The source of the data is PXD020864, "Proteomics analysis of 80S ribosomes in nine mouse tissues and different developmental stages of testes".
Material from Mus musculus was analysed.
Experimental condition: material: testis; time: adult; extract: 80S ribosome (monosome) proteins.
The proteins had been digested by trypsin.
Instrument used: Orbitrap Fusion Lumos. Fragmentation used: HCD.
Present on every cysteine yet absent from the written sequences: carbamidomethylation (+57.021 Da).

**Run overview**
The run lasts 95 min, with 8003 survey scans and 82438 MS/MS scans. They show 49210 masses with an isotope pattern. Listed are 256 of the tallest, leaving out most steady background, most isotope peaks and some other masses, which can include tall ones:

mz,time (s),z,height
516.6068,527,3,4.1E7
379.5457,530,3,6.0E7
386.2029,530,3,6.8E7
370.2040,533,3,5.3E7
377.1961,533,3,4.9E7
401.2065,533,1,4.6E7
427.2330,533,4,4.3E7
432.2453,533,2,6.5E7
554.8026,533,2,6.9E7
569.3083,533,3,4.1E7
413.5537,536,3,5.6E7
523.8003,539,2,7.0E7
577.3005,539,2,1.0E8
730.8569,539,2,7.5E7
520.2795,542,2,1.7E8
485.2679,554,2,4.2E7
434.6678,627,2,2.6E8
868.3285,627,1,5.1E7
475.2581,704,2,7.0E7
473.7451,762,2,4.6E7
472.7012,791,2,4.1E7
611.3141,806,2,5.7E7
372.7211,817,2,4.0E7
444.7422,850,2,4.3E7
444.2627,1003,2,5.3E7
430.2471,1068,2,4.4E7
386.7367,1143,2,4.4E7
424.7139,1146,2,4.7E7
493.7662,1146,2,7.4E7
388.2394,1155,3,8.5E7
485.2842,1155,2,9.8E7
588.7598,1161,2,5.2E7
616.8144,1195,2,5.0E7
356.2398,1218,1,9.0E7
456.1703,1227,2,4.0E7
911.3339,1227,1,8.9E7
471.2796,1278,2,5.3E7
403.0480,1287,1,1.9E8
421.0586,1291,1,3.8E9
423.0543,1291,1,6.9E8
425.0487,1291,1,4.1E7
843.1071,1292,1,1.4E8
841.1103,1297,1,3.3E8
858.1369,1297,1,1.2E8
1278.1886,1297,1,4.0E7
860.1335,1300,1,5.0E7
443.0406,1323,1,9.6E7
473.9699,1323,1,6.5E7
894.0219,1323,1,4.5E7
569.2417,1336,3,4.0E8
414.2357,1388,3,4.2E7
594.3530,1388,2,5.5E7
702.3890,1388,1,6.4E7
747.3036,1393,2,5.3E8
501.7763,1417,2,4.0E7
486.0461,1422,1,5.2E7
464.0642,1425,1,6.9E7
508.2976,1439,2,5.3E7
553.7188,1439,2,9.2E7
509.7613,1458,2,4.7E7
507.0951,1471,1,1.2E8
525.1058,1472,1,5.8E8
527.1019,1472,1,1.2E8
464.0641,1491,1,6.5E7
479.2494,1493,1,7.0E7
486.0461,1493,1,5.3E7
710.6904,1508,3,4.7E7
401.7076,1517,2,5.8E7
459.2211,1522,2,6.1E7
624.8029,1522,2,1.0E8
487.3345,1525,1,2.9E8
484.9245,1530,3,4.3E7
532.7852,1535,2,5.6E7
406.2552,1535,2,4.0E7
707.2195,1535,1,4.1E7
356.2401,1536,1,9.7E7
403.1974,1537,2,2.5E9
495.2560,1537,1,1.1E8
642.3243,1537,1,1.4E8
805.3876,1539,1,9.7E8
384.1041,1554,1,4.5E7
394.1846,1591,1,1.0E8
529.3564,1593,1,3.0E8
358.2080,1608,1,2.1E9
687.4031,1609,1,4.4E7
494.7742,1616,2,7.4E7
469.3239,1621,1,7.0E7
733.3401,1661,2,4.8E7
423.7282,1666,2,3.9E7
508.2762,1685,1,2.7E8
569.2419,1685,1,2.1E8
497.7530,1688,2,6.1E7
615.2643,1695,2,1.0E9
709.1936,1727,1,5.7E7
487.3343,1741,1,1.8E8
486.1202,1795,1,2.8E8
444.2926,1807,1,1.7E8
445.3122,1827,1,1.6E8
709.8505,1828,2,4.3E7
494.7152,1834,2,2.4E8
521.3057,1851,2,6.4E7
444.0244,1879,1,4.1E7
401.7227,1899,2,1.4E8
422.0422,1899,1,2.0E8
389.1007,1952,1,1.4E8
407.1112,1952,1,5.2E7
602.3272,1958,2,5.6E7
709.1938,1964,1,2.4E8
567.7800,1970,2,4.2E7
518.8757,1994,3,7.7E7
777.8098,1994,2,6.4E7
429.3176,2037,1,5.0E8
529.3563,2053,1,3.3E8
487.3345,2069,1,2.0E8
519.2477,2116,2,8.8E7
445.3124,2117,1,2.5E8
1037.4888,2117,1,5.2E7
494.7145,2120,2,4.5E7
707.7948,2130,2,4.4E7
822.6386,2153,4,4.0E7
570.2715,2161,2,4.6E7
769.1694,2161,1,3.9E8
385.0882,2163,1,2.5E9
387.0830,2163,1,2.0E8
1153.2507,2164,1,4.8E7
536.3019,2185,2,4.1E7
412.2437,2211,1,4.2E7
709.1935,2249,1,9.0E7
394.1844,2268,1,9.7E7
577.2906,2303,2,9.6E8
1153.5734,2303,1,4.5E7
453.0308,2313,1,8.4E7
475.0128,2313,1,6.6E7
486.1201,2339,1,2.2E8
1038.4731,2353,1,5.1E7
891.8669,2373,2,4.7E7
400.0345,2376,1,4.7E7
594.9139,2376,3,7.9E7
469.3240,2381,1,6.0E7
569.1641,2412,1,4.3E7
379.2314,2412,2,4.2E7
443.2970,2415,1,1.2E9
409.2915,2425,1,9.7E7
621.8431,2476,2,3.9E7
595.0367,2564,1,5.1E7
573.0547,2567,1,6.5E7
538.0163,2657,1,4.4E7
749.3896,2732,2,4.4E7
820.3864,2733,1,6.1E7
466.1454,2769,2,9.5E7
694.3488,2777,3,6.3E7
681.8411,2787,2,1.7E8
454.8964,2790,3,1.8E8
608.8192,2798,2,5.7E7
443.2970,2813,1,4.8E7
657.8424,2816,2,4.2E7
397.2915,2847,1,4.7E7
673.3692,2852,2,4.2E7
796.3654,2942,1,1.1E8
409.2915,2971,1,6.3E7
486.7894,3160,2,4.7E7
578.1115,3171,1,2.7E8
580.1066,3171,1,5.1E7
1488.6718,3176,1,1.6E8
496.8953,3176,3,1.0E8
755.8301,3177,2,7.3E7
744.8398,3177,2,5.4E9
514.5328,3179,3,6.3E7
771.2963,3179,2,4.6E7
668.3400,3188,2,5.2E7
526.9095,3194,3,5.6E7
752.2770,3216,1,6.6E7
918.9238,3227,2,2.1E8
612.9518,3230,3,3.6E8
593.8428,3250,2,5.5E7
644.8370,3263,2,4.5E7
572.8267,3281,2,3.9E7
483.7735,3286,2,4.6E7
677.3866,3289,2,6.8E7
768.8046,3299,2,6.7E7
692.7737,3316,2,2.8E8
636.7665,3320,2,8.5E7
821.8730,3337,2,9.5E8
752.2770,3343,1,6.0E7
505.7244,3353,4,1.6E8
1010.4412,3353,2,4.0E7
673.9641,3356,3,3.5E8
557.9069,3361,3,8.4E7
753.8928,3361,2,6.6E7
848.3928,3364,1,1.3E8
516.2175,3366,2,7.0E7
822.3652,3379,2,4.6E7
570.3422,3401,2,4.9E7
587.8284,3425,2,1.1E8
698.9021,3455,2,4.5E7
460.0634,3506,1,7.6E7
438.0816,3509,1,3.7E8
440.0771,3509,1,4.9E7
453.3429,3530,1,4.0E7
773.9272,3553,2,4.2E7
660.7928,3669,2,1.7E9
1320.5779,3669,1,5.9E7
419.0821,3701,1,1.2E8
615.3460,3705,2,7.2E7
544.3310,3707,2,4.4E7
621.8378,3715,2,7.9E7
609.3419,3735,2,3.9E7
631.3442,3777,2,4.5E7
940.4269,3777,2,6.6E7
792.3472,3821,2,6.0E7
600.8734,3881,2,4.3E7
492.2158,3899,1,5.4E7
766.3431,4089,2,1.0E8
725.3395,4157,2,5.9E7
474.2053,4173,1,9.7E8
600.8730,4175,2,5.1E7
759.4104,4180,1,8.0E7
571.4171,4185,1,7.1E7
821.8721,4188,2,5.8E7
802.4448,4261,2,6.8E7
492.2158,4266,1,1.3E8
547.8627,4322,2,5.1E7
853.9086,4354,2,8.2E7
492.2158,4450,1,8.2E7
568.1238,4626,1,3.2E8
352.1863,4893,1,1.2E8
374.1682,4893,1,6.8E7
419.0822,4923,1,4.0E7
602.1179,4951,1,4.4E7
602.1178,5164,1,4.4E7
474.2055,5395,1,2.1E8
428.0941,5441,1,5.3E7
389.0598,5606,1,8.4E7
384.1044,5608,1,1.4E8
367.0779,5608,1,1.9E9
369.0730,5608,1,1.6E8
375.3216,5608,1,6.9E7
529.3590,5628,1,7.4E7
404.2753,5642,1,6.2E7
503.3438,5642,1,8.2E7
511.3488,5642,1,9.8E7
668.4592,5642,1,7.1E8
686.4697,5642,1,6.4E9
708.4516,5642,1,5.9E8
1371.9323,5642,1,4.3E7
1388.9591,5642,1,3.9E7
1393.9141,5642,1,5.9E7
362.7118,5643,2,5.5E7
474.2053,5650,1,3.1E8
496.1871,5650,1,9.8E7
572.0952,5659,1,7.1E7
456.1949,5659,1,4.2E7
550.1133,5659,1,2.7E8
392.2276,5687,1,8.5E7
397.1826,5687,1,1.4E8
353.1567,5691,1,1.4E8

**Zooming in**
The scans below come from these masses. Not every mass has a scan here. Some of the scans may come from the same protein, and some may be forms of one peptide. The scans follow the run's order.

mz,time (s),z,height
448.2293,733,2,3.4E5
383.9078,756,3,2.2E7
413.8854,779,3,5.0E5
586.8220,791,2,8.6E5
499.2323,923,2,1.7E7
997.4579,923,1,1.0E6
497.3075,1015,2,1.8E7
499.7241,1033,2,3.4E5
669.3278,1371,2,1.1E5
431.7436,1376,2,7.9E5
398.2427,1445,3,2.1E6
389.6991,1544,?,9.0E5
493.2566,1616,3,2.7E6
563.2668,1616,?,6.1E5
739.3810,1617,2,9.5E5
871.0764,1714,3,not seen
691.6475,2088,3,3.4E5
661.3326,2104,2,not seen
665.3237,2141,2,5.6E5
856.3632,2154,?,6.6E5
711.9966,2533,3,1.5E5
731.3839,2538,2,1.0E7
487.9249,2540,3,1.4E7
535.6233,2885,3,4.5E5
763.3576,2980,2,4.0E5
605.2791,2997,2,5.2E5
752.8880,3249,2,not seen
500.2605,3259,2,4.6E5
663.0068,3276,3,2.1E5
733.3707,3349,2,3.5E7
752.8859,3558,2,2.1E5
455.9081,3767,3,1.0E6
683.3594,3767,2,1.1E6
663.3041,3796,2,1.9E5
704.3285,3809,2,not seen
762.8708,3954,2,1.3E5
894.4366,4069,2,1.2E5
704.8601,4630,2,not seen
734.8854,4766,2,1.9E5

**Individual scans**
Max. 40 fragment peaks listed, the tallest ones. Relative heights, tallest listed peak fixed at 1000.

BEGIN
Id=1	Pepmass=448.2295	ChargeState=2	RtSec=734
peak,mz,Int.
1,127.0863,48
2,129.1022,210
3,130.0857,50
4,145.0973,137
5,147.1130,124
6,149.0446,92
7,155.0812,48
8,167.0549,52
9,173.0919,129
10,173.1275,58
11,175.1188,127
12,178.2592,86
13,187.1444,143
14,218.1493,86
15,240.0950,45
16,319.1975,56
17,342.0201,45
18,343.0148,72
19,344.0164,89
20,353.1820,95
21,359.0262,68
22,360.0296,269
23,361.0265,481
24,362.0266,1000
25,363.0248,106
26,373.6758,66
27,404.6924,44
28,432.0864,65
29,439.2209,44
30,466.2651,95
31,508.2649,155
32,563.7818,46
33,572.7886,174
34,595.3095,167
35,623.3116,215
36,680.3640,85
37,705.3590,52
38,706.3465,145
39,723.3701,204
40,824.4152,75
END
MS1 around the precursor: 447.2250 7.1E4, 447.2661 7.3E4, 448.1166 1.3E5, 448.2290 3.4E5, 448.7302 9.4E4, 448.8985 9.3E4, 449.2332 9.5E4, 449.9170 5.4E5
Leading candidate: ATQEFTAK [99%]
Peak labels: 147.11: y1, 218.15: y2, 319.20: y3, 466.27: y4, 595.31: y5, 723.37: y6, 824.42: y7, 173.09: b2, 129.10: y1-18, 130.09: y1-17, 705.36: y6-18, 706.35: y6-17, 353.18: y6-18^2, 155.08: b2-18, 145.10: a2, 439.22: precursor-18^2

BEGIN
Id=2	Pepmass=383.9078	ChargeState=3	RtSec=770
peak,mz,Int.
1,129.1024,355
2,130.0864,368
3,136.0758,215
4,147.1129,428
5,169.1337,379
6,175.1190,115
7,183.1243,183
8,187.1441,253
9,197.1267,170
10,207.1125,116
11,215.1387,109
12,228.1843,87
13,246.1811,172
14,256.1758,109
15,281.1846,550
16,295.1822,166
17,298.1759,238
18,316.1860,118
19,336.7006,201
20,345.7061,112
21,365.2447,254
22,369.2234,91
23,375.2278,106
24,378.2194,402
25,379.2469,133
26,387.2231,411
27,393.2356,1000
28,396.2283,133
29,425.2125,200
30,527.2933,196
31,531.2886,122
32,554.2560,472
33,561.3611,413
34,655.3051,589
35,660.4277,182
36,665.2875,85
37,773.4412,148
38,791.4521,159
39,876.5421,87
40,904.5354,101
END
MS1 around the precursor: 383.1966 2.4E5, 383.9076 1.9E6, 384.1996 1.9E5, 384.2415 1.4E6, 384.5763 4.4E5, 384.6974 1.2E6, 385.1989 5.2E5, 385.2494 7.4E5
Leading candidate: RVHPVTTLVK [99%]
Peak labels: 147.11: y1, 246.18: y2, 561.36: y5, 281.18: y5^2, 660.43: y6, 379.25: y7^2, 256.18: b2, 393.24: b3, 295.18: b5^2, 345.71: b6^2, 791.45: b7, 396.23: b7^2, 904.54: b8, 129.10: y1-18, 130.09: y1-17, 375.23: b3-18, 336.70: b6-18^2, 773.44: b7-18, 387.22: b7-18^2, 228.18: a2, 365.24: a3, 876.54: a8, 169.13: internal-PV-28, 187.14: internal-TL-28, 197.13: internal-PV, 215.14: internal-TL, 298.18: internal-PVT, 316.19: internal-TTL

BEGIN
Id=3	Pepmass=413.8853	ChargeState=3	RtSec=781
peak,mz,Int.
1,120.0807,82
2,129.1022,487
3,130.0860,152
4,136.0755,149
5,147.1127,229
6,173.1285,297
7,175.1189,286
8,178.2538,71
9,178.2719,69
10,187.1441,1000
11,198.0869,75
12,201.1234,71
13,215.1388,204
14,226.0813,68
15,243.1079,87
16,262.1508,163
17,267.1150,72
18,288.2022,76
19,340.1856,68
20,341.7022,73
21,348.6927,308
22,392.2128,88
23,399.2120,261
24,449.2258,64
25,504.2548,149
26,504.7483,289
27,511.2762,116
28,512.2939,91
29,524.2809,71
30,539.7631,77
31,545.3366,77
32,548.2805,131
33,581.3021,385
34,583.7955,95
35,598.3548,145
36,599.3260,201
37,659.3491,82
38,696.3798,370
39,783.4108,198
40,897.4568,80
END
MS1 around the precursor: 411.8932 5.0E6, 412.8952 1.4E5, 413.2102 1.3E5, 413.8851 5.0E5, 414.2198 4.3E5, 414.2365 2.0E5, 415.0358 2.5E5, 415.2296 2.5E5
Leading candidate: TLQNSPSLHSR [99%]
Peak labels: 175.12: y1, 262.15: y2, 399.21: y3, 512.29: y4, 599.33: y5, 696.38: y6, 348.69: y6^2, 783.41: y7, 392.21: y7^2, 897.46: y8, 449.23: y8^2, 215.14: b2, 504.25: y9-18^2, 504.75: y9-17^2, 187.14: a2, 173.13: internal-SL-28, 201.12: internal-SL, 243.11: internal-QN

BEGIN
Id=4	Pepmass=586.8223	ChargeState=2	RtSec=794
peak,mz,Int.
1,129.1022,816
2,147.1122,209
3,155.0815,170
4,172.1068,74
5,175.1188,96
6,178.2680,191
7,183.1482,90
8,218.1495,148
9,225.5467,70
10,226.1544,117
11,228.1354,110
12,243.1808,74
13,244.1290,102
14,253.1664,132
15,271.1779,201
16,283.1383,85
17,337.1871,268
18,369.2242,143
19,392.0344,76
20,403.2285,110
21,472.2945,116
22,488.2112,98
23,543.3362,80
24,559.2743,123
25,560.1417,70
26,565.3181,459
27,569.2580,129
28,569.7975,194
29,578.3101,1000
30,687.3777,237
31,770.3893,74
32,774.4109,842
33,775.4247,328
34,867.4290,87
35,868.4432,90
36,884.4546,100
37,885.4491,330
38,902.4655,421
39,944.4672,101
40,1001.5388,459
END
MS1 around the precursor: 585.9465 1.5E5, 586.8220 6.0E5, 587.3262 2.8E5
Leading candidate: (+43.01)-KVQSGNINAAK [85%]; else other [15%]
Peak labels: 147.11: y1, 218.15: y2, 403.23: y4, 687.38: y7, 774.41: y8, 902.47: y9, 1001.54: y10, 172.11: b1, 271.18: b2, 884.45: b8, 129.10: y1-18, 885.45: y9-17, 253.17: b2-18, 867.43: b8-17, 243.18: a2, 578.31: precursor-17^2, 228.14: internal-VQ

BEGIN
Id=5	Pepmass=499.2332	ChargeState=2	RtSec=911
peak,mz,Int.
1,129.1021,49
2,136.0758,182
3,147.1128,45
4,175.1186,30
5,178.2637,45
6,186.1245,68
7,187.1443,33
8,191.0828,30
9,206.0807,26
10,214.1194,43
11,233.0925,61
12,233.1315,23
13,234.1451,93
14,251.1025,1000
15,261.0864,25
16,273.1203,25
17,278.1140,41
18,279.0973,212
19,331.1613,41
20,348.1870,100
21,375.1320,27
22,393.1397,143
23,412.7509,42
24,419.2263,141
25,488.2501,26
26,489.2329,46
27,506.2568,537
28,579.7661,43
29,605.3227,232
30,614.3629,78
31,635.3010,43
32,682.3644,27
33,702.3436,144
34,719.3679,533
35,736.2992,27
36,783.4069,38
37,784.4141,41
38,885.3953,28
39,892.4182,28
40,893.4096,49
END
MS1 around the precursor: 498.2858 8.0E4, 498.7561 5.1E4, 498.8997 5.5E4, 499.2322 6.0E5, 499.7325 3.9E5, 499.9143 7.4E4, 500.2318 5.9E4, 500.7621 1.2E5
Leading candidate: DYNVSANSK [99%]
Peak labels: 147.11: y1, 234.15: y2, 348.19: y3, 419.23: y4, 506.26: y5, 605.32: y6, 719.37: y7, 279.10: b2, 393.14: b3, 129.10: y1-18, 331.16: y3-17, 488.25: y5-18, 489.23: y5-17, 702.34: y7-17, 261.09: b2-18, 375.13: b3-18, 251.10: a2, 186.12: internal-NV-28, 214.12: internal-NV, 273.12: internal-SAN, 278.11: internal-YN, 136.08: Imm-Y

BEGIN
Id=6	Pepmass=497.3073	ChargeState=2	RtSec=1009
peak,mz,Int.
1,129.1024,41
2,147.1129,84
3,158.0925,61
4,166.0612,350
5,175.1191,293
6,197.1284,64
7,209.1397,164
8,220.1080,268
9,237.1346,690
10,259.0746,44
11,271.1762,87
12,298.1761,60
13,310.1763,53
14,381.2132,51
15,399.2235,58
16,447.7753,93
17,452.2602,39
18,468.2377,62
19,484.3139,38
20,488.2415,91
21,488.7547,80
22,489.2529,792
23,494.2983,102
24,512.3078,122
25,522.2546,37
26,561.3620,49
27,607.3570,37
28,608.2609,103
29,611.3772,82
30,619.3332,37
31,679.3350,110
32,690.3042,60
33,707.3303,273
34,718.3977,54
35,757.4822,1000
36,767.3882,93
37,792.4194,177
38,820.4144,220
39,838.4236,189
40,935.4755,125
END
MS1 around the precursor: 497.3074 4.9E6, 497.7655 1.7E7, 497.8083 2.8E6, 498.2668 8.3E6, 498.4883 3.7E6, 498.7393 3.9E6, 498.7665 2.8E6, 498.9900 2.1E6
Against scan 2, the neutral mass is about 156.10 Da lighter. The peaks in common include that scan's y1 and y5. Shifted by that mass: scan 2's b3 to 237.13 (b2 here).
Leading candidate: VHPVTTLVK [99%]
Peak labels: 147.11: y1, 561.36: y5, 757.48: y7, 447.78: y8^2, 237.13: b2, 129.10: y1-18, 209.14: a2, 298.18: internal-PVT, 399.22: internal-PVTT, 512.31: internal-PVTTL, 611.38: internal-PVTTLV
Likely also present: RACYGVLR (2+, m/z 497.77): 175.12: y1, 607.36: y5, 608.26: b5, 707.33: b6, 767.39: y6, 820.41: b7, 838.42: y7

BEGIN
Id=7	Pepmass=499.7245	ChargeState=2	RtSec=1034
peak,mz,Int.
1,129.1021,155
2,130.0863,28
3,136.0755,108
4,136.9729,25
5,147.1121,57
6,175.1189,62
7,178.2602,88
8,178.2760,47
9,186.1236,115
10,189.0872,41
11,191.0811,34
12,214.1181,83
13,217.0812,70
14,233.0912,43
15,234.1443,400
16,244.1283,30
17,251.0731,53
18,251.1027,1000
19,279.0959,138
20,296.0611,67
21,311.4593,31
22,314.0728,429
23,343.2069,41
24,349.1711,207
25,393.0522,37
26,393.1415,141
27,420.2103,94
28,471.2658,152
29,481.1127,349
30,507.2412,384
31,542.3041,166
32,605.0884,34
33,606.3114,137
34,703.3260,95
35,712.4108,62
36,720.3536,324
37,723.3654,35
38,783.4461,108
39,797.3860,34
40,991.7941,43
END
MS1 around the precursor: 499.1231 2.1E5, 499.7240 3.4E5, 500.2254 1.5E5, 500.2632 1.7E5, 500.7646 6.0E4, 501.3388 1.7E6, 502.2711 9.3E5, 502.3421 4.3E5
Against scan 5, the neutral mass is about 0.98 Da heavier. Recurring here: scan 5's b2, b3, y1 and y2. Moved by the same mass: scan 5's y3 to 349.17, y4 to 420.21, y5 to 507.24, y6 to 606.31, y7 to 720.35.
Leading candidate: DYNVSAN(+0.98)SK [99%]
Peak labels: 147.11: y1, 234.14: y2, 349.17: y3, 420.21: y4, 507.24: y5, 606.31: y6, 720.35: y7, 279.10: b2, 393.14: b3, 129.10: y1-18, 130.09: y1-17, 703.33: y7-17, 251.10: a2, 186.12: internal-NV-28, 214.12: internal-NV, 136.08: Imm-Y

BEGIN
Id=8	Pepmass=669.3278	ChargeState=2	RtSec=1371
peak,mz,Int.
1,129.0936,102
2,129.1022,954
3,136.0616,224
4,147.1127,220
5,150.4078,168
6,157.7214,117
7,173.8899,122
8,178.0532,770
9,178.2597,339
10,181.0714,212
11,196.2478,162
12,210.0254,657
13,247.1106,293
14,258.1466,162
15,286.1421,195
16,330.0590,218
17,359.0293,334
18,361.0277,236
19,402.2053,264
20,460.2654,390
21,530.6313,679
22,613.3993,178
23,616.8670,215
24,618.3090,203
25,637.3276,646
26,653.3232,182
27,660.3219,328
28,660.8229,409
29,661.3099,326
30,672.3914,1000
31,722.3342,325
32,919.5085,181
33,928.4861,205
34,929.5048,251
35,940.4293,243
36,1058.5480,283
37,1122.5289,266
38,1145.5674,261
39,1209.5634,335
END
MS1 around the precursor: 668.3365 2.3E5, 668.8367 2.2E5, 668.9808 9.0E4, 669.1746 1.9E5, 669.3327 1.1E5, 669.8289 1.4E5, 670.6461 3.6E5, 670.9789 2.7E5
Leading candidate: KSADTLWNM(+15.99)QK [98%]
Peak labels: 147.11: y1, 722.33: y5, 1122.53: y9, 1209.56: y10, 402.21: b4, 129.10: y1-18, 258.15: y2-17, 1145.57: y10-64, 660.32: precursor-18^2, 660.82: precursor-17^2

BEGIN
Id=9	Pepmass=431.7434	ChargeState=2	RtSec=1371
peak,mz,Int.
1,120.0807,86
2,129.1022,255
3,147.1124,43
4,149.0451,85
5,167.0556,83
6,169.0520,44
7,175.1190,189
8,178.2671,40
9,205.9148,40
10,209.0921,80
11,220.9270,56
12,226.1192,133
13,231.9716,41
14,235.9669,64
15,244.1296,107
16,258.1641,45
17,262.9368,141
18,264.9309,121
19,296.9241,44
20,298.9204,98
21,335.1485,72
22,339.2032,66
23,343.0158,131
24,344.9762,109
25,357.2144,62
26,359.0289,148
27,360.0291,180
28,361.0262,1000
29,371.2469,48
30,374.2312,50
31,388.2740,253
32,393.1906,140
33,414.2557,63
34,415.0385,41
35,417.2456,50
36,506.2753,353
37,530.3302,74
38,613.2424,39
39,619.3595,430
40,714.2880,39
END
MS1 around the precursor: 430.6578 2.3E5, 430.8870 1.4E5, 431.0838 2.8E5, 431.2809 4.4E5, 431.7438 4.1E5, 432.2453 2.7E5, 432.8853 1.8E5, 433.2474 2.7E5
Leading candidate: DKLLSMR [98%]
Peak labels: 175.12: y1, 393.19: y3, 506.28: y4, 619.36: y5, 374.23: y6^2, 244.13: b2, 357.21: b3, 226.12: b2-18, 339.20: b3-18

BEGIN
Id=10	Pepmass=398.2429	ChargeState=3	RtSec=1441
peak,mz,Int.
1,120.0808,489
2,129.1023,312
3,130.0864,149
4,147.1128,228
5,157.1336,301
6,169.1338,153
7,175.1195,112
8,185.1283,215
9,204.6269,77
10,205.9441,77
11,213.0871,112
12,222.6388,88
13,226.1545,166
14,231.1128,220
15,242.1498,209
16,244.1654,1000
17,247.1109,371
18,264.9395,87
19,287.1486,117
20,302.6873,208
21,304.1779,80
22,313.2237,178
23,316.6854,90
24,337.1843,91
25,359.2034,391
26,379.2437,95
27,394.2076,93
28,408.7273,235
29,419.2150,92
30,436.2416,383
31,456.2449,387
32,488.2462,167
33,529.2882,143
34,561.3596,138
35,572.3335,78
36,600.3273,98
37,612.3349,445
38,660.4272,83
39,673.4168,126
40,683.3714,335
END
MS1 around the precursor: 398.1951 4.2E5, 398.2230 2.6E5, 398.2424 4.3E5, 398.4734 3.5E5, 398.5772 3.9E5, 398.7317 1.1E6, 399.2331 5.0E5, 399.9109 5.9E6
Leading candidate: (+43.01)-RVHPVTTLVK [30%]; else other [70%]
Peak labels: 147.11: y1, 561.36: y5, 660.43: y6, 379.24: y7^2, 436.24: b3, 316.69: b5^2, 129.10: y1-18, 130.09: y1-17, 419.22: b3-17, 408.73: b7-18^2

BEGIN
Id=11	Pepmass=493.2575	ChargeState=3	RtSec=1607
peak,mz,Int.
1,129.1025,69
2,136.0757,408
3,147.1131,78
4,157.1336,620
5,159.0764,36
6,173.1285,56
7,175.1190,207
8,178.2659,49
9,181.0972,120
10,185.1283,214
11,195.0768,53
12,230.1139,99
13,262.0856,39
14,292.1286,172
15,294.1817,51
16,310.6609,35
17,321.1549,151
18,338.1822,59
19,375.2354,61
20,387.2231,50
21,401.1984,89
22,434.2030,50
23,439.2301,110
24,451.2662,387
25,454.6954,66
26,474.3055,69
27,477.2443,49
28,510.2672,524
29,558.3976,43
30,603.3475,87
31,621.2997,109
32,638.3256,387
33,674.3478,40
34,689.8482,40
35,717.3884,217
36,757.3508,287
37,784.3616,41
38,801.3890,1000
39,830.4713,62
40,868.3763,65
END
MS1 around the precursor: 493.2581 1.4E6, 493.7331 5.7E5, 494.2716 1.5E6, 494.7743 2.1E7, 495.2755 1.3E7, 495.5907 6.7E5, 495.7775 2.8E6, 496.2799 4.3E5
Leading candidate: VNM(+15.99)TAEEEGLLKK [90%]
Peak labels: 147.11: y1, 558.40: y5, 689.85: y12^2, 129.10: y1-18

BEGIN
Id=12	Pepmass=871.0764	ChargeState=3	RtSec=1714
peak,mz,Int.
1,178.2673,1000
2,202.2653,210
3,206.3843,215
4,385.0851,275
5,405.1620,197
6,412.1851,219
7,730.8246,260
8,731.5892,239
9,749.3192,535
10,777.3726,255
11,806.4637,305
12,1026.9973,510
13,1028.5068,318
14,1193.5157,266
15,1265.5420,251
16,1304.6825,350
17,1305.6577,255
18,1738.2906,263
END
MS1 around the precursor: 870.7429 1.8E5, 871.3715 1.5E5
Leading candidate: ETQAQPLDGDHNPGSQEPSYVGKR via the M+1 peak [60%]; else other [40%]
Peak labels: 806.46: y7, 1304.68: y12, 1027.00: y19^2, 730.82: b14^2, 412.19: b4-18

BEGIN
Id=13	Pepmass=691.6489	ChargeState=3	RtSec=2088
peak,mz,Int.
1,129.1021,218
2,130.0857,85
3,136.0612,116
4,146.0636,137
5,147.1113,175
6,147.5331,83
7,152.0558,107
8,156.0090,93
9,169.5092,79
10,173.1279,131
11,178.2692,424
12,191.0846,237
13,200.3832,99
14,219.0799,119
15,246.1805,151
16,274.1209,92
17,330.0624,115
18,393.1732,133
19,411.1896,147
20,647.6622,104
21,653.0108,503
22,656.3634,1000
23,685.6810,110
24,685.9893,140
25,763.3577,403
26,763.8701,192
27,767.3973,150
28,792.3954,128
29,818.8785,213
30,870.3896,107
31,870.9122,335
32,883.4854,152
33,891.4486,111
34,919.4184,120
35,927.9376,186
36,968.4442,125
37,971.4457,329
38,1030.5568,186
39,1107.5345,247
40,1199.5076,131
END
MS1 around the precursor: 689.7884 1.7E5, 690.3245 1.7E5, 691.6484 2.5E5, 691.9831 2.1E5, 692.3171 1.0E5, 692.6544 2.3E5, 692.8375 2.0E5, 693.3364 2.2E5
Leading candidate: MSNSQGDGEHFVQPPSEVK [99%]
Peak labels: 147.11: y1, 246.18: y2, 656.36: y6, 883.49: y8, 1030.56: y9, 763.36: y14^2, 870.91: y16^2, 927.94: y17^2, 971.45: y18^2, 219.08: b2, 129.10: y1-18, 130.09: y1-17, 767.40: y7-17, 818.88: y15-17^2, 919.42: y17-17^2, 191.08: a2, 411.19: internal-PPSE

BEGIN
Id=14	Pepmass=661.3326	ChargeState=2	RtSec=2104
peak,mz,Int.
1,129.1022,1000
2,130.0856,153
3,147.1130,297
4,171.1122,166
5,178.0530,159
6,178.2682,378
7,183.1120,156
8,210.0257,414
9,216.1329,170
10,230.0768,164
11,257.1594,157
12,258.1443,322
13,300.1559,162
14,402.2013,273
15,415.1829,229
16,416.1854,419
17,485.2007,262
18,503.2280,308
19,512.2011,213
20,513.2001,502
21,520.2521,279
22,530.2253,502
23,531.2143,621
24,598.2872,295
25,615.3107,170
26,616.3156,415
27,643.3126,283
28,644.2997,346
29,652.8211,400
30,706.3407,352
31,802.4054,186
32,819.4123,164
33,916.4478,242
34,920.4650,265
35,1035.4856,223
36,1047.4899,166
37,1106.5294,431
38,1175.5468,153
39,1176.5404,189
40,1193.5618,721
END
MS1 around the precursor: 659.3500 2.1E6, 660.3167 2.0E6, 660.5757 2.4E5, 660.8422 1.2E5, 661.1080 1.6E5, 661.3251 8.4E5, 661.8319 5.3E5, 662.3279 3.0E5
Against scan 8, this peptide measures about 15.99 Da lighter. The peaks in common include that scan's b4 and y1. Shifted by that mass: that scan's y5 to 706.34, y9 to 1106.53, y10 to 1193.56.
Leading candidate: KSADTLWNMQK [99%]
Peak labels: 147.11: y1, 520.25: y4, 706.34: y5, 819.41: y6, 920.47: y7, 1035.49: y8, 1106.53: y9, 1193.56: y10, 216.13: b2, 402.20: b4, 802.41: b7, 916.45: b8, 1047.49: b9, 1175.55: b10, 129.10: y1-18, 130.09: y1-17, 257.16: y2-18, 258.14: y2-17, 503.23: y4-17, 1176.54: y10-17, 300.16: b6-17^2, 652.82: precursor-17^2

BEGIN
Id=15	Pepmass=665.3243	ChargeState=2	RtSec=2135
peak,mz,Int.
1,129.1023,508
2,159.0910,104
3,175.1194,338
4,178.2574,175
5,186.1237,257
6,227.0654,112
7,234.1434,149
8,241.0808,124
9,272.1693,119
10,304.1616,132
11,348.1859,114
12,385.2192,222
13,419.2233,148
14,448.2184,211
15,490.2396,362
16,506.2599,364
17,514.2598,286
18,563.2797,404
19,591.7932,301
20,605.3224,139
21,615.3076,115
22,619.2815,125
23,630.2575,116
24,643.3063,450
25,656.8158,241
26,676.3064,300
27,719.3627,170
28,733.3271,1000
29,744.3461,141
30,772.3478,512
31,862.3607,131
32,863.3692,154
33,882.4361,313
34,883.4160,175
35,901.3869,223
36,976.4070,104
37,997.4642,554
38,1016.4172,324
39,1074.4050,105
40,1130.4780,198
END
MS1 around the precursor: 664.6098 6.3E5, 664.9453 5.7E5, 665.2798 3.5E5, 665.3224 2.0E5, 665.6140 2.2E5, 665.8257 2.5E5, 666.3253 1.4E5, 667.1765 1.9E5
Compared with scan 5, this peptide measures about 332.18 Da heavier. The peaks in common include that scan's y2, y3, y4, y5, y6 and y7.
Leading candidate: FGKDYNVSANSK [99%]
Peak labels: 234.14: y2, 348.19: y3, 419.22: y4, 506.26: y5, 605.32: y6, 719.36: y7, 882.44: y8, 997.46: y9, 563.28: y10^2, 591.79: y11^2, 448.22: b4, 129.10: y1-18, 656.82: precursor-17^2

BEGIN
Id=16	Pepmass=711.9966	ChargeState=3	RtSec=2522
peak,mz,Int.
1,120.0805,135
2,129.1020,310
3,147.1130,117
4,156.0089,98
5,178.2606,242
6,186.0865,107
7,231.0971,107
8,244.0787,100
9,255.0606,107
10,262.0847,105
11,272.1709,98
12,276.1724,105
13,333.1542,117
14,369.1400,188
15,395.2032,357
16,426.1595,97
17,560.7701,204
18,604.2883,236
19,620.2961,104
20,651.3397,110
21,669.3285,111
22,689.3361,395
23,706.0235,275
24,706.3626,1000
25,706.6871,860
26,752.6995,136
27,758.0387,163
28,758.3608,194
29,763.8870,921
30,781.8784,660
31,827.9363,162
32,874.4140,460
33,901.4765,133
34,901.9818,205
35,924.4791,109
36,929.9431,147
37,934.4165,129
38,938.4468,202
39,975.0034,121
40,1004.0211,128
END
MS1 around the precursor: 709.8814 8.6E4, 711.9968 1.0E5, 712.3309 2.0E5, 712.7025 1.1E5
Leading candidate: EEQGQGQGLSPERVEDYGR [90%]
Peak labels: 395.20: y3, 560.77: y9^2, 604.29: y10^2, 689.34: y12^2, 781.88: y14^2, 874.41: y16^2, 938.45: y17^2, 929.94: y17-17^2, 369.14: b3-18, 426.16: b4-18, 231.10: a2

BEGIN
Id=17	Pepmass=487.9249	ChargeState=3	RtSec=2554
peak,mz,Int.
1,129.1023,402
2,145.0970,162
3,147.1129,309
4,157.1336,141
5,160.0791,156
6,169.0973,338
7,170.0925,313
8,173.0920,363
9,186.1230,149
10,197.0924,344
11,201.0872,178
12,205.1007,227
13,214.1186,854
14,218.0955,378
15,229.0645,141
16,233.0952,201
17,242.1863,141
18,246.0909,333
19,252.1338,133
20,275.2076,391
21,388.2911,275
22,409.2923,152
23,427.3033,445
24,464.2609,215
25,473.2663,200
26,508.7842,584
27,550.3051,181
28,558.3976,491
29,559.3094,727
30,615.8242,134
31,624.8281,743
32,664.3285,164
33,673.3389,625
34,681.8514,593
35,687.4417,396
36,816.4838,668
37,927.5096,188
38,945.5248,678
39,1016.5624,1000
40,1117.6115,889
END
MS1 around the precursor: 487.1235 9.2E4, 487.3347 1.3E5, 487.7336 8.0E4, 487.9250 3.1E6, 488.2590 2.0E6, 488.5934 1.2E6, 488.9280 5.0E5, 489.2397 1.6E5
Relative to scan 11, the neutral mass is about 16.00 Da lighter. Shared peaks include scan 11's y1 and y5. Moved by the same mass, divided by the ion's charge: scan 11's y12^2 to 681.85.
Leading candidate: VNMTAEEEGLLKK [99%]
Peak labels: 147.11: y1, 275.21: y2, 388.29: y3, 558.40: y5, 687.44: y6, 816.48: y7, 945.52: y8, 473.27: y8^2, 1016.56: y9, 508.78: y9^2, 1117.61: y10, 559.31: y10^2, 624.83: y11^2, 681.85: y12^2, 214.12: b2, 129.10: y1-18, 927.51: y8-18, 464.26: y8-18^2, 550.31: y10-18^2, 615.82: y11-18^2, 673.34: y12-17^2, 197.09: b2-17, 186.12: a2, 145.10: internal-TA-28, 173.09: internal-TA, 201.09: internal-AE, 205.10: internal-MT-28, 218.10: internal-NM-28, 233.10: internal-MT, 242.19: internal-LK, 246.09: internal-NM

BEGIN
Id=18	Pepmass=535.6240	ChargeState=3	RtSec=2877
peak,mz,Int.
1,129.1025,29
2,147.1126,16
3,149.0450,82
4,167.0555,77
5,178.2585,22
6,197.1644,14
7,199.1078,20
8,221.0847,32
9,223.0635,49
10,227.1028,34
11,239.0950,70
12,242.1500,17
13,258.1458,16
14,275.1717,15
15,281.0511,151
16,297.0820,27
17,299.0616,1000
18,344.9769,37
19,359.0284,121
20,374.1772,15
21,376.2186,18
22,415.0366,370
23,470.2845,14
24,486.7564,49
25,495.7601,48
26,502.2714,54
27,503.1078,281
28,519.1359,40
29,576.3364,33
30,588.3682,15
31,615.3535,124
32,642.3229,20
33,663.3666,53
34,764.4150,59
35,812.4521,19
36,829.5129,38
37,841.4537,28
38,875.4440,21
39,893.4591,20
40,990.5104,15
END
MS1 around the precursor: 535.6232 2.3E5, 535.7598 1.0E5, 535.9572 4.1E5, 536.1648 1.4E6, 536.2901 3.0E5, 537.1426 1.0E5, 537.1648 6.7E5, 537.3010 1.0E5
Leading candidate: KMELLPETSSLTQK [99%]
Peak labels: 147.11: y1, 275.17: y2, 376.22: y3, 576.34: y5, 663.37: y6, 764.42: y7, 893.46: y8, 990.51: y9, 495.76: y9^2, 502.27: b4, 615.35: b5, 841.45: b7, 129.10: y1-18, 258.15: y2-17, 875.44: y8-18, 486.76: y9-18^2

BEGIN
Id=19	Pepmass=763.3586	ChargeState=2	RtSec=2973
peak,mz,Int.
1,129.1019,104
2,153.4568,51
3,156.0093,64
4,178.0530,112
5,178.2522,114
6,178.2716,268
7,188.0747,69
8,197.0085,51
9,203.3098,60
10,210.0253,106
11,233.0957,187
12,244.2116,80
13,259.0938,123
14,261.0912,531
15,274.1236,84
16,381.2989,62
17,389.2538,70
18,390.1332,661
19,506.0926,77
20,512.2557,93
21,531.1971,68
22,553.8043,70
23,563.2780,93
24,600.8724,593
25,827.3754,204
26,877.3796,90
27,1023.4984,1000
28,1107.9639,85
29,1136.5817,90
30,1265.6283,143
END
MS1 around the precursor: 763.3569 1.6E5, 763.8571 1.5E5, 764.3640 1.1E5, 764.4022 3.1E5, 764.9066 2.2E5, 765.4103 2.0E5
Leading candidate: MEELPVYTSEAEK [90%]
Peak labels: 827.38: y7, 1023.50: y9, 512.26: y9^2, 1136.58: y10, 1265.63: y11, 261.09: b2, 390.13: b3, 129.10: y1-18, 233.10: a2, 259.09: internal-EE

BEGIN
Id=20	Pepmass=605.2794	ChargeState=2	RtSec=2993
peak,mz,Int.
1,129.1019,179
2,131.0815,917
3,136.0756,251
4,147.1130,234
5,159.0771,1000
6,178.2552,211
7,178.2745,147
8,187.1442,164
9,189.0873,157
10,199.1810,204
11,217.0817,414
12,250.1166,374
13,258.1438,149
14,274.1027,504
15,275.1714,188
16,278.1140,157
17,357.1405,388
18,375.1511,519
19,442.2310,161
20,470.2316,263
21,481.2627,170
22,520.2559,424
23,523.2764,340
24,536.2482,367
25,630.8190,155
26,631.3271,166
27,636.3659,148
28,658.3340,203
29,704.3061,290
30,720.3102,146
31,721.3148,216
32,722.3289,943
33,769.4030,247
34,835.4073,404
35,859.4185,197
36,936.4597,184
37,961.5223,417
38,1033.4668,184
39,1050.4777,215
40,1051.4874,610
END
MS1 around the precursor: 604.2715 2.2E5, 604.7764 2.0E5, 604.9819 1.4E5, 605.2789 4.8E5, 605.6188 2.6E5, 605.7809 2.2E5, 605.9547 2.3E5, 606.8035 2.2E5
Against scan 8, this peptide measures about 128.10 Da lighter. Recurring here: that scan's y1 and y5. Shifted by that mass: that scan's b4 to 274.10 (b3 here).
Leading candidate: SADTLWNM(+15.99)QK [98%]
Peak labels: 147.11: y1, 275.17: y2, 536.25: y4, 722.33: y5, 835.41: y6, 936.46: y7, 1051.49: y8, 159.08: b2, 274.10: b3, 375.15: b4, 129.10: y1-18, 258.14: y2-17, 658.33: y5-64, 357.14: b4-18, 131.08: a2, 189.09: internal-DT-28, 217.08: internal-DT

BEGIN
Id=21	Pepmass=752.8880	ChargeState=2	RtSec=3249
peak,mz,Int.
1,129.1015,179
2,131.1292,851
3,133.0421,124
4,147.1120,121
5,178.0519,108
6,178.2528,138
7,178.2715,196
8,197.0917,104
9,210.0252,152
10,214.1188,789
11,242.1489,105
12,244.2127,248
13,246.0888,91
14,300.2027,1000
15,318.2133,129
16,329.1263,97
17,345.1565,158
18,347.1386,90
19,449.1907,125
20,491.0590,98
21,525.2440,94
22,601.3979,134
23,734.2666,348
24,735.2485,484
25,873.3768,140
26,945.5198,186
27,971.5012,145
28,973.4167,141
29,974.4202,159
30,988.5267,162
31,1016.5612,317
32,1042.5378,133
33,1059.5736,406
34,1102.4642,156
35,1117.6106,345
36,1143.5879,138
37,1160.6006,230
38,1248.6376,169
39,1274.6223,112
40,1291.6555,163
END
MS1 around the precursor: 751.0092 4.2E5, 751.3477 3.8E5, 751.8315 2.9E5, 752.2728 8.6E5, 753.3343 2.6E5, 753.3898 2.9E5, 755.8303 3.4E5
Relative to scan 17, this peptide measures about 43.01 Da heavier. Shared peaks include scan 17's b2 and y1. Shifted by that mass: that scan's y2 to 318.21, y5 to 601.40, y8 to 988.53, y9 to 1059.57, y10 to 1160.60.
Leading candidate: VNMTAEEEGLLK(+43.01)K [90%]
Peak labels: 147.11: y1, 318.21: y2, 601.40: y5, 988.53: y8, 1059.57: y9, 1160.60: y10, 1291.66: y11, 214.12: b2, 345.16: b3, 129.10: y1-18, 300.20: y2-18, 971.50: y8-17, 1042.54: y9-17, 1143.59: y10-17, 1274.62: y11-17, 197.09: b2-17, 329.13: internal-NMT-18, 347.14: internal-NMT

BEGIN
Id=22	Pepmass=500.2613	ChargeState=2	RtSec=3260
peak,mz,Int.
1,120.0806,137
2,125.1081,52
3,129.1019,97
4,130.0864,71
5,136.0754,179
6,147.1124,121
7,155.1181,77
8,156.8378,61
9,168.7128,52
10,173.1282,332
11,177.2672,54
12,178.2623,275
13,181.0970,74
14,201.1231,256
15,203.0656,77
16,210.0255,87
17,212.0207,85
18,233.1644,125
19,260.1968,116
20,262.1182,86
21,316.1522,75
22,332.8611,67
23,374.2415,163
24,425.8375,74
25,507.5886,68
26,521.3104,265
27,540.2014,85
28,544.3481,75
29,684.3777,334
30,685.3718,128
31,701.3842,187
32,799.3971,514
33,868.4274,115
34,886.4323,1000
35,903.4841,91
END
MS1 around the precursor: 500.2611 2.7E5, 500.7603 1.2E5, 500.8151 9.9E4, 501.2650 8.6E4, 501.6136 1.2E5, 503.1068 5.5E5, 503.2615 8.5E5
Leading candidate: LSDYFNIK [99%]
Peak labels: 147.11: y1, 260.20: y2, 374.24: y3, 521.31: y4, 684.38: y5, 799.40: y6, 886.43: y7, 201.12: b2, 316.15: b3, 129.10: y1-18, 130.09: y1-17, 868.43: y7-18, 173.13: a2, 203.07: internal-SD, 262.12: internal-FN, 120.08: Imm-F, 136.08: Imm-Y

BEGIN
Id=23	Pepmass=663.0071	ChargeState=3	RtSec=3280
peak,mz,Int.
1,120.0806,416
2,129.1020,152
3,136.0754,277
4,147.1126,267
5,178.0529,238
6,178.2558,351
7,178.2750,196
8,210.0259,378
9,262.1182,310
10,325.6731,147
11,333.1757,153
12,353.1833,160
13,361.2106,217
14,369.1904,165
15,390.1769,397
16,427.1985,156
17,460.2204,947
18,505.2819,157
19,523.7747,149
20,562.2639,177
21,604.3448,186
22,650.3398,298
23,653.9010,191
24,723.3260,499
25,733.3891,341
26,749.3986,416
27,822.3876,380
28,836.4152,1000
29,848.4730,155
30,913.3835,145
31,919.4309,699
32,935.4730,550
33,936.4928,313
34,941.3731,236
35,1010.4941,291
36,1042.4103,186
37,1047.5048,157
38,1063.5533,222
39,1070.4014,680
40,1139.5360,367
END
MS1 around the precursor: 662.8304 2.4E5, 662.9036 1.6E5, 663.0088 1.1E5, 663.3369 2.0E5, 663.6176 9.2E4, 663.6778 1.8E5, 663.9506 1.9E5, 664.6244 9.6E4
Leading candidate: NVHK(+43.01)QVVEGGYEVLNMK [65%]; else (+43.01)-NVHKQVVEGGYEVLNMK [15%]; else other [20%]
Peak labels, assuming the first: 147.11: y1, 505.28: y4, 604.34: y5, 733.39: y6, 1010.49: y9, 1139.54: y10, 650.34: b5, 325.67: b5^2, 749.40: b6, 848.47: b7, 129.10: y1-18, 935.47: y8-18, 136.08: Imm-Y

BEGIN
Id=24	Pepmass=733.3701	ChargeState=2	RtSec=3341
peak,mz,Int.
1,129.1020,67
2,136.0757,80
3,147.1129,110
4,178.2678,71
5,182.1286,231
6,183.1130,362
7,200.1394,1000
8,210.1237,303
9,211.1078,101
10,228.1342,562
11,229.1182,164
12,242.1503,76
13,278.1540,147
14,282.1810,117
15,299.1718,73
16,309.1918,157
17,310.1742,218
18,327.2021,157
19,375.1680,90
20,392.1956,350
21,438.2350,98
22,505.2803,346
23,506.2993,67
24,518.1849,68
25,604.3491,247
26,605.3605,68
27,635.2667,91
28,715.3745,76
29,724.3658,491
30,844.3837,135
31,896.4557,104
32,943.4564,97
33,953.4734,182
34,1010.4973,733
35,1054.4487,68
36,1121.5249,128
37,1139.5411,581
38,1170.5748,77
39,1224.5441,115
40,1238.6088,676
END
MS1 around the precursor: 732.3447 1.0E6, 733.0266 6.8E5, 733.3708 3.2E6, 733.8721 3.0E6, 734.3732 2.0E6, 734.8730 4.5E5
Leading candidate: QVVEGGYEVLNMK [99%]
Peak labels: 147.11: y1, 278.15: y2, 392.20: y3, 505.28: y4, 604.35: y5, 896.46: y7, 953.47: y8, 1010.50: y9, 1139.54: y10, 1238.61: y11, 228.13: b2, 327.20: b3, 129.10: y1-18, 375.17: y3-17, 715.37: y6-18, 1121.52: y10-18, 210.12: b2-18, 211.11: b2-17, 309.19: b3-18, 310.17: b3-17, 438.24: b4-18, 844.38: b8-18, 943.46: b9-18, 1170.57: b11-18, 200.14: a2, 724.37: precursor-18^2, 229.12: internal-VE, 136.08: Imm-Y

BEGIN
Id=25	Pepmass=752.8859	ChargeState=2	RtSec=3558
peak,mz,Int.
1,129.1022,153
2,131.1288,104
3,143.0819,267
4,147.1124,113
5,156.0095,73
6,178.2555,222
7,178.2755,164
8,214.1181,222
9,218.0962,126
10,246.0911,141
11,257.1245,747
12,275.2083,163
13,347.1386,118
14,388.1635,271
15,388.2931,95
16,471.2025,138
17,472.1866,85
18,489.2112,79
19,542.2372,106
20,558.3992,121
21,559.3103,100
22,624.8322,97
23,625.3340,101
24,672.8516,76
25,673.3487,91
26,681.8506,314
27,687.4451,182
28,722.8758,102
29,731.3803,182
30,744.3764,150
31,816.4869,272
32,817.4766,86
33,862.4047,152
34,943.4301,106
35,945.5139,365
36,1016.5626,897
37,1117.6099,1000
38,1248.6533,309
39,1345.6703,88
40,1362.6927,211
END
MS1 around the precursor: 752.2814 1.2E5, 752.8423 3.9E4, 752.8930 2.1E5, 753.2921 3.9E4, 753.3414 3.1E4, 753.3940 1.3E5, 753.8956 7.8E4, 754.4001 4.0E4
Relative to scan 17, the neutral mass is about 43.00 Da heavier. Shared peaks include that scan's y6, y7, y8, y9, y10, y10^2, y11^2 and y12^2. Shifted by that mass: scan 17's b2 to 257.12.
Leading candidate: (+43.01)-VNMTAEEEGLLKK [85%]; else other [15%]
Peak labels: 147.11: y1, 275.21: y2, 388.29: y3, 558.40: y5, 687.45: y6, 816.49: y7, 945.51: y8, 1016.56: y9, 1117.61: y10, 559.31: y10^2, 1248.65: y11, 624.83: y11^2, 1362.69: y12, 681.85: y12^2, 143.08: b1, 257.12: b2, 388.16: b3, 489.21: b4, 129.10: y1-18, 1345.67: y12-17, 672.85: y12-18^2, 471.20: b4-18, 472.19: b4-17, 542.24: b5-18, 744.38: precursor-17^2, 218.10: internal-NM-28, 246.09: internal-NM, 347.14: internal-NMT, 625.33: y11^2 iso1, 673.35: y12-18^2 iso1

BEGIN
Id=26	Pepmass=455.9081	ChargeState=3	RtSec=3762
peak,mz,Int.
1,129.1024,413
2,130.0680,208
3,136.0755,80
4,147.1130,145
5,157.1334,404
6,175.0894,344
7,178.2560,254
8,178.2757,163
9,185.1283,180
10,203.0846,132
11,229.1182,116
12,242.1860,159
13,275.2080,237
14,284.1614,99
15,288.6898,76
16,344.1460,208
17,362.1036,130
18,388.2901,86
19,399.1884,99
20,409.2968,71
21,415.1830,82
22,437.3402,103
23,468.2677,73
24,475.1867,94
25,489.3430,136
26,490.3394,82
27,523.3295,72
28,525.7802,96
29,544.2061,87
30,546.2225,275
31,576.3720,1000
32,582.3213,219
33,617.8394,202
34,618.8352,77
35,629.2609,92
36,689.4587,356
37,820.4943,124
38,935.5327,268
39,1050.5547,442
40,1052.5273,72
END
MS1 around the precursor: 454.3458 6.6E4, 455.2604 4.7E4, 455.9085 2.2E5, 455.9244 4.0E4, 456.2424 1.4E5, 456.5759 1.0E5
Leading candidate: MALDDMISTLKK [99%]
Peak labels: 147.11: y1, 275.21: y2, 388.29: y3, 489.34: y4, 576.37: y5, 288.69: y5^2, 689.46: y6, 820.49: y7, 935.53: y8, 468.27: y8^2, 1050.55: y9, 525.78: y9^2, 582.32: y10^2, 617.84: y11^2, 203.08: b2, 546.22: b5, 129.10: y1-18, 175.09: a2, 157.13: internal-AL-28, 185.13: internal-AL, 229.12: internal-LD, 242.19: internal-LK, 344.15: internal-LDD, 362.10: internal-DDM, 415.18: internal-ALDD, 475.19: internal-LDDM

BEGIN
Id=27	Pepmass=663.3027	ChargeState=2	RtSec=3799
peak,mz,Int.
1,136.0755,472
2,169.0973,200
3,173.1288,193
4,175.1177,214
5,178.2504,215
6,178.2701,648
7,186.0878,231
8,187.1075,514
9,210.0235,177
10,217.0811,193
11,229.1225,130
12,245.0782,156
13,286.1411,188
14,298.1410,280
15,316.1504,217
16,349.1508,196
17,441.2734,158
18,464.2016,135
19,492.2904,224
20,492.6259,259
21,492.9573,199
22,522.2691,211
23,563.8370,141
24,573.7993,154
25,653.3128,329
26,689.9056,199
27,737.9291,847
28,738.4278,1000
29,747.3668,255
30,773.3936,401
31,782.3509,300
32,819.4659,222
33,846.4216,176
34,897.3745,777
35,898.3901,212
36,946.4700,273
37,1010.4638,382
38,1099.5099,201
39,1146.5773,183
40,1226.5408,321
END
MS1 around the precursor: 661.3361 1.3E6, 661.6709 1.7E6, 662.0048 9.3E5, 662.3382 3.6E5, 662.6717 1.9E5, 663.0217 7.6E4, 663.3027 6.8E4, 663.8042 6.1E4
Leading candidate: VSEIDEMFEAR [99%]
Peak labels: 175.12: y1, 522.27: y4, 653.31: y5, 782.35: y6, 897.37: y7, 1010.46: y8, 1226.54: y10, 187.11: b2, 316.15: b3, 169.10: b2-18, 298.14: b3-18

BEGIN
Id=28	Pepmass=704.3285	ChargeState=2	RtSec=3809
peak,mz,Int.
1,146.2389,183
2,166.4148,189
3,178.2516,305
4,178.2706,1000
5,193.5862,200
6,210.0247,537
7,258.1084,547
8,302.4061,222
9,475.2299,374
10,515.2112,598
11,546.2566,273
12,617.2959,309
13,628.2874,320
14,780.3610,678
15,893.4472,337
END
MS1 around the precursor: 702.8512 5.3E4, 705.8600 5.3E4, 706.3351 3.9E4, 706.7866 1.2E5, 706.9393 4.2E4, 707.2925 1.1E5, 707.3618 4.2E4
Leading candidate: (+43.01)-DVQELYAAGENR [85%]; else other [15%]
Peak labels: 475.23: y4, 546.26: y5, 617.30: y6, 780.36: y7, 893.45: y8, 258.11: b2, 515.21: b4, 628.29: b5

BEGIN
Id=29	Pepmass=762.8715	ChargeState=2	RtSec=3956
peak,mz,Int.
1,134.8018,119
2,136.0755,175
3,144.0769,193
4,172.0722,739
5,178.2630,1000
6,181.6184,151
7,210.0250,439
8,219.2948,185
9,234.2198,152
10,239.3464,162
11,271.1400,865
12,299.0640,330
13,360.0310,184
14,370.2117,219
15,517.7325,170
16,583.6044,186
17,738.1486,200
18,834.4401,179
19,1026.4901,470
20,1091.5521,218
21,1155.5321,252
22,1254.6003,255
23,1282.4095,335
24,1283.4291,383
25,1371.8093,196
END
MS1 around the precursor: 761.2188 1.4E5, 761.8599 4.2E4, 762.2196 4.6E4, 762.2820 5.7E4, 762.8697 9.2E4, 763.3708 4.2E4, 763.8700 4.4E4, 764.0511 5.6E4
Leading candidate: (+43.01)-QVVEGGYEVLNM(+15.99)K [40%]; else other [60%]
Peak labels: 1026.49: y9, 1155.53: y10, 1254.60: y11, 172.07: b1, 271.14: b2, 370.21: b3, 144.08: a1, 136.08: Imm-Y

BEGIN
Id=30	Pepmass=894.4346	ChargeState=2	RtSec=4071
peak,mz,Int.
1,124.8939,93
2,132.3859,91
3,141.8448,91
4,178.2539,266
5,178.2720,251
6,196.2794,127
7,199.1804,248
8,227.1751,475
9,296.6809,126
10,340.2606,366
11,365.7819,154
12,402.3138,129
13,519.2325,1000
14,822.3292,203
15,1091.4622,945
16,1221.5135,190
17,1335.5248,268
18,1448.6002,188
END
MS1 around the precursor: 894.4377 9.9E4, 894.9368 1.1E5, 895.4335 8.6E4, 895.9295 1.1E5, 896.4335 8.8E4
Leading candidate: ILLLDEPTAGMDPCSR [90%]
Peak labels: 519.23: y4, 822.33: y7, 1091.46: y10, 1335.52: y12, 1448.60: y13, 227.18: b2, 340.26: b3, 199.18: a2

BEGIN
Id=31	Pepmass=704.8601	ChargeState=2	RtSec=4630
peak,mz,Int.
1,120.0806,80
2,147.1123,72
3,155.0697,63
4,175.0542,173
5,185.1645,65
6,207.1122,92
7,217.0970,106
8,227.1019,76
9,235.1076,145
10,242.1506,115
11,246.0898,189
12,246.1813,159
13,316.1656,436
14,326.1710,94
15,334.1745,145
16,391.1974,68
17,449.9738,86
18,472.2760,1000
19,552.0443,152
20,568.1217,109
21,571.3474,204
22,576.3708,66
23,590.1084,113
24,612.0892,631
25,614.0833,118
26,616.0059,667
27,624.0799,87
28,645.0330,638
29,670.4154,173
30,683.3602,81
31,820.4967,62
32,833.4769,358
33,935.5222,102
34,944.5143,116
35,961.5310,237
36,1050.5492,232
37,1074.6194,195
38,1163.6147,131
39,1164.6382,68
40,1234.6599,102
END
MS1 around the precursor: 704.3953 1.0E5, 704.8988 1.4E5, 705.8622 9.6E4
Leading candidate: (+43.01)-MALDDMISTLKK [35%]; else other [65%]
Peak labels: 147.11: y1, 576.37: y5, 820.50: y7, 935.52: y8, 1050.55: y9, 1234.66: y11, 175.05: b1, 246.09: b2

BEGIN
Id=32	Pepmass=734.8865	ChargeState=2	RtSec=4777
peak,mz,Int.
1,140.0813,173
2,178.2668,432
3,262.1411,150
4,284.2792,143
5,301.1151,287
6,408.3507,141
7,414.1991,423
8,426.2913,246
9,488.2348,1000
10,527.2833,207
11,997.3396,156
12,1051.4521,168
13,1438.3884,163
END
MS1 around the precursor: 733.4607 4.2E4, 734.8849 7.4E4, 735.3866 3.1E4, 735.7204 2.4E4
Leading candidate: (+43.01)-EQLIQNLVPEDK [40%]; else other [60%]
Peak labels: 262.14: y2, 488.23: y4, 301.12: b2, 414.20: b3, 527.28: b4

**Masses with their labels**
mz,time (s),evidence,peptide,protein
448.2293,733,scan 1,ATQEFTAK,Npl
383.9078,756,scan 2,RVHPVTTLVK,Ldhc
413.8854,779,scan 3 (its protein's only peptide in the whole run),TLQNSPSLHSR,Pex16 (rests on one peptide)
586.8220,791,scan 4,(+43.01)-KVQSGNINAAK,Cct3
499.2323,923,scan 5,DYNVSANSK,Ldhc
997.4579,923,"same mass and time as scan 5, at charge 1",DYNVSANSK,Ldhc
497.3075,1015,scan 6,VHPVTTLVK,Ldhc
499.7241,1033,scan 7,DYNVSAN(+0.98)SK,Ldhc
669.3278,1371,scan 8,KSADTLWNM(+15.99)QK,Ldhc
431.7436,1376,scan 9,DKLLSMR,Cfap36
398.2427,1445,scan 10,(+43.01)-RVHPVTTLVK (only a guess),"Ldhc, if the peptide is right"
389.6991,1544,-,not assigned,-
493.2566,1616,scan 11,VNM(+15.99)TAEEEGLLKK,Ldhc
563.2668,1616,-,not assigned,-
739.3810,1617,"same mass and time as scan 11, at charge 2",VNM(+15.99)TAEEEGLLKK,Ldhc
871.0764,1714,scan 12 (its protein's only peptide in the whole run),ETQAQPLDGDHNPGSQEPSYVGKR via the M+1 peak (uncertain),"Pex16, if the peptide is right (rests on one peptide)"
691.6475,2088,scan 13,MSNSQGDGEHFVQPPSEVK,Cfap36
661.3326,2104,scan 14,KSADTLWNMQK,Ldhc
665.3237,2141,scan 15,FGKDYNVSANSK,Ldhc
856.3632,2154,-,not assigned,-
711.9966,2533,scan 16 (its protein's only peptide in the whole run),EEQGQGQGLSPERVEDYGR,Prm2 (rests on one peptide)
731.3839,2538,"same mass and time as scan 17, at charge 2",VNMTAEEEGLLKK,Ldhc
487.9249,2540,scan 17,VNMTAEEEGLLKK,Ldhc
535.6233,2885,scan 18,KMELLPETSSLTQK,Cfap36
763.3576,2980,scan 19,MEELPVYTSEAEK,Cfap36
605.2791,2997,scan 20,SADTLWNM(+15.99)QK,Ldhc
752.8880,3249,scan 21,VNMTAEEEGLLK(+43.01)K,Ldhc
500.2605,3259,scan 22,LSDYFNIK,Spesp1
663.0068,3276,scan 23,NVHK(+43.01)QVVEGGYEVLNMK (uncertain),"Ldhc, if the peptide is right"
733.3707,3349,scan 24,QVVEGGYEVLNMK,Ldhc
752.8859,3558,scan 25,(+43.01)-VNMTAEEEGLLKK,Ldhc
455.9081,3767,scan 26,MALDDMISTLKK,Cct3
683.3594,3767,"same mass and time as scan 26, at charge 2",MALDDMISTLKK,Cct3
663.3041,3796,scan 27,VSEIDEMFEAR,Abca5
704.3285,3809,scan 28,(+43.01)-DVQELYAAGENR,Anxa11
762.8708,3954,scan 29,(+43.01)-QVVEGGYEVLNM(+15.99)K (only a guess),"Ldhc, if the peptide is right"
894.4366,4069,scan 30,ILLLDEPTAGMDPCSR,Abca5
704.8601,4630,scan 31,(+43.01)-MALDDMISTLKK (only a guess),"Cct3, if the peptide is right"
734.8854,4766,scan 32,(+43.01)-EQLIQNLVPEDK (only a guess),"Ldhc, if the peptide is right"

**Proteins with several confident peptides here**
- Scans 2, 5, 6, 7, 8, 11, 14, 15, 17, 20, 21, 24 and 25: 8 peptides of L-lactate dehydrogenase C chain (Ldhc, P00342). These scans cover residues 79-90, 233-245, 269-278 and 306-328 of its 332 residues. Scans 10, 23, 29 and 32 may belong here too.
- Scans 4 and 26: 2 peptides of T-complex protein 1 subunit gamma (Cct3, P80318). These scans cover residues 21-31 and 128-139 of its 545 residues. Scan 31 may belong here too.
- Scans 9, 13, 18 and 19: 4 peptides of Cilia- and flagella-associated protein 36 (Cfap36, Q8C6E0). These scans cover residues 185-216, 230-243 and 282-288 of its 343 residues.
- Scans 27 and 30: 2 peptides of Cholesterol transporter ABCA5 (Abca5, Q8K448). These scans cover residues 545-555 and 635-650 of its 1642 residues.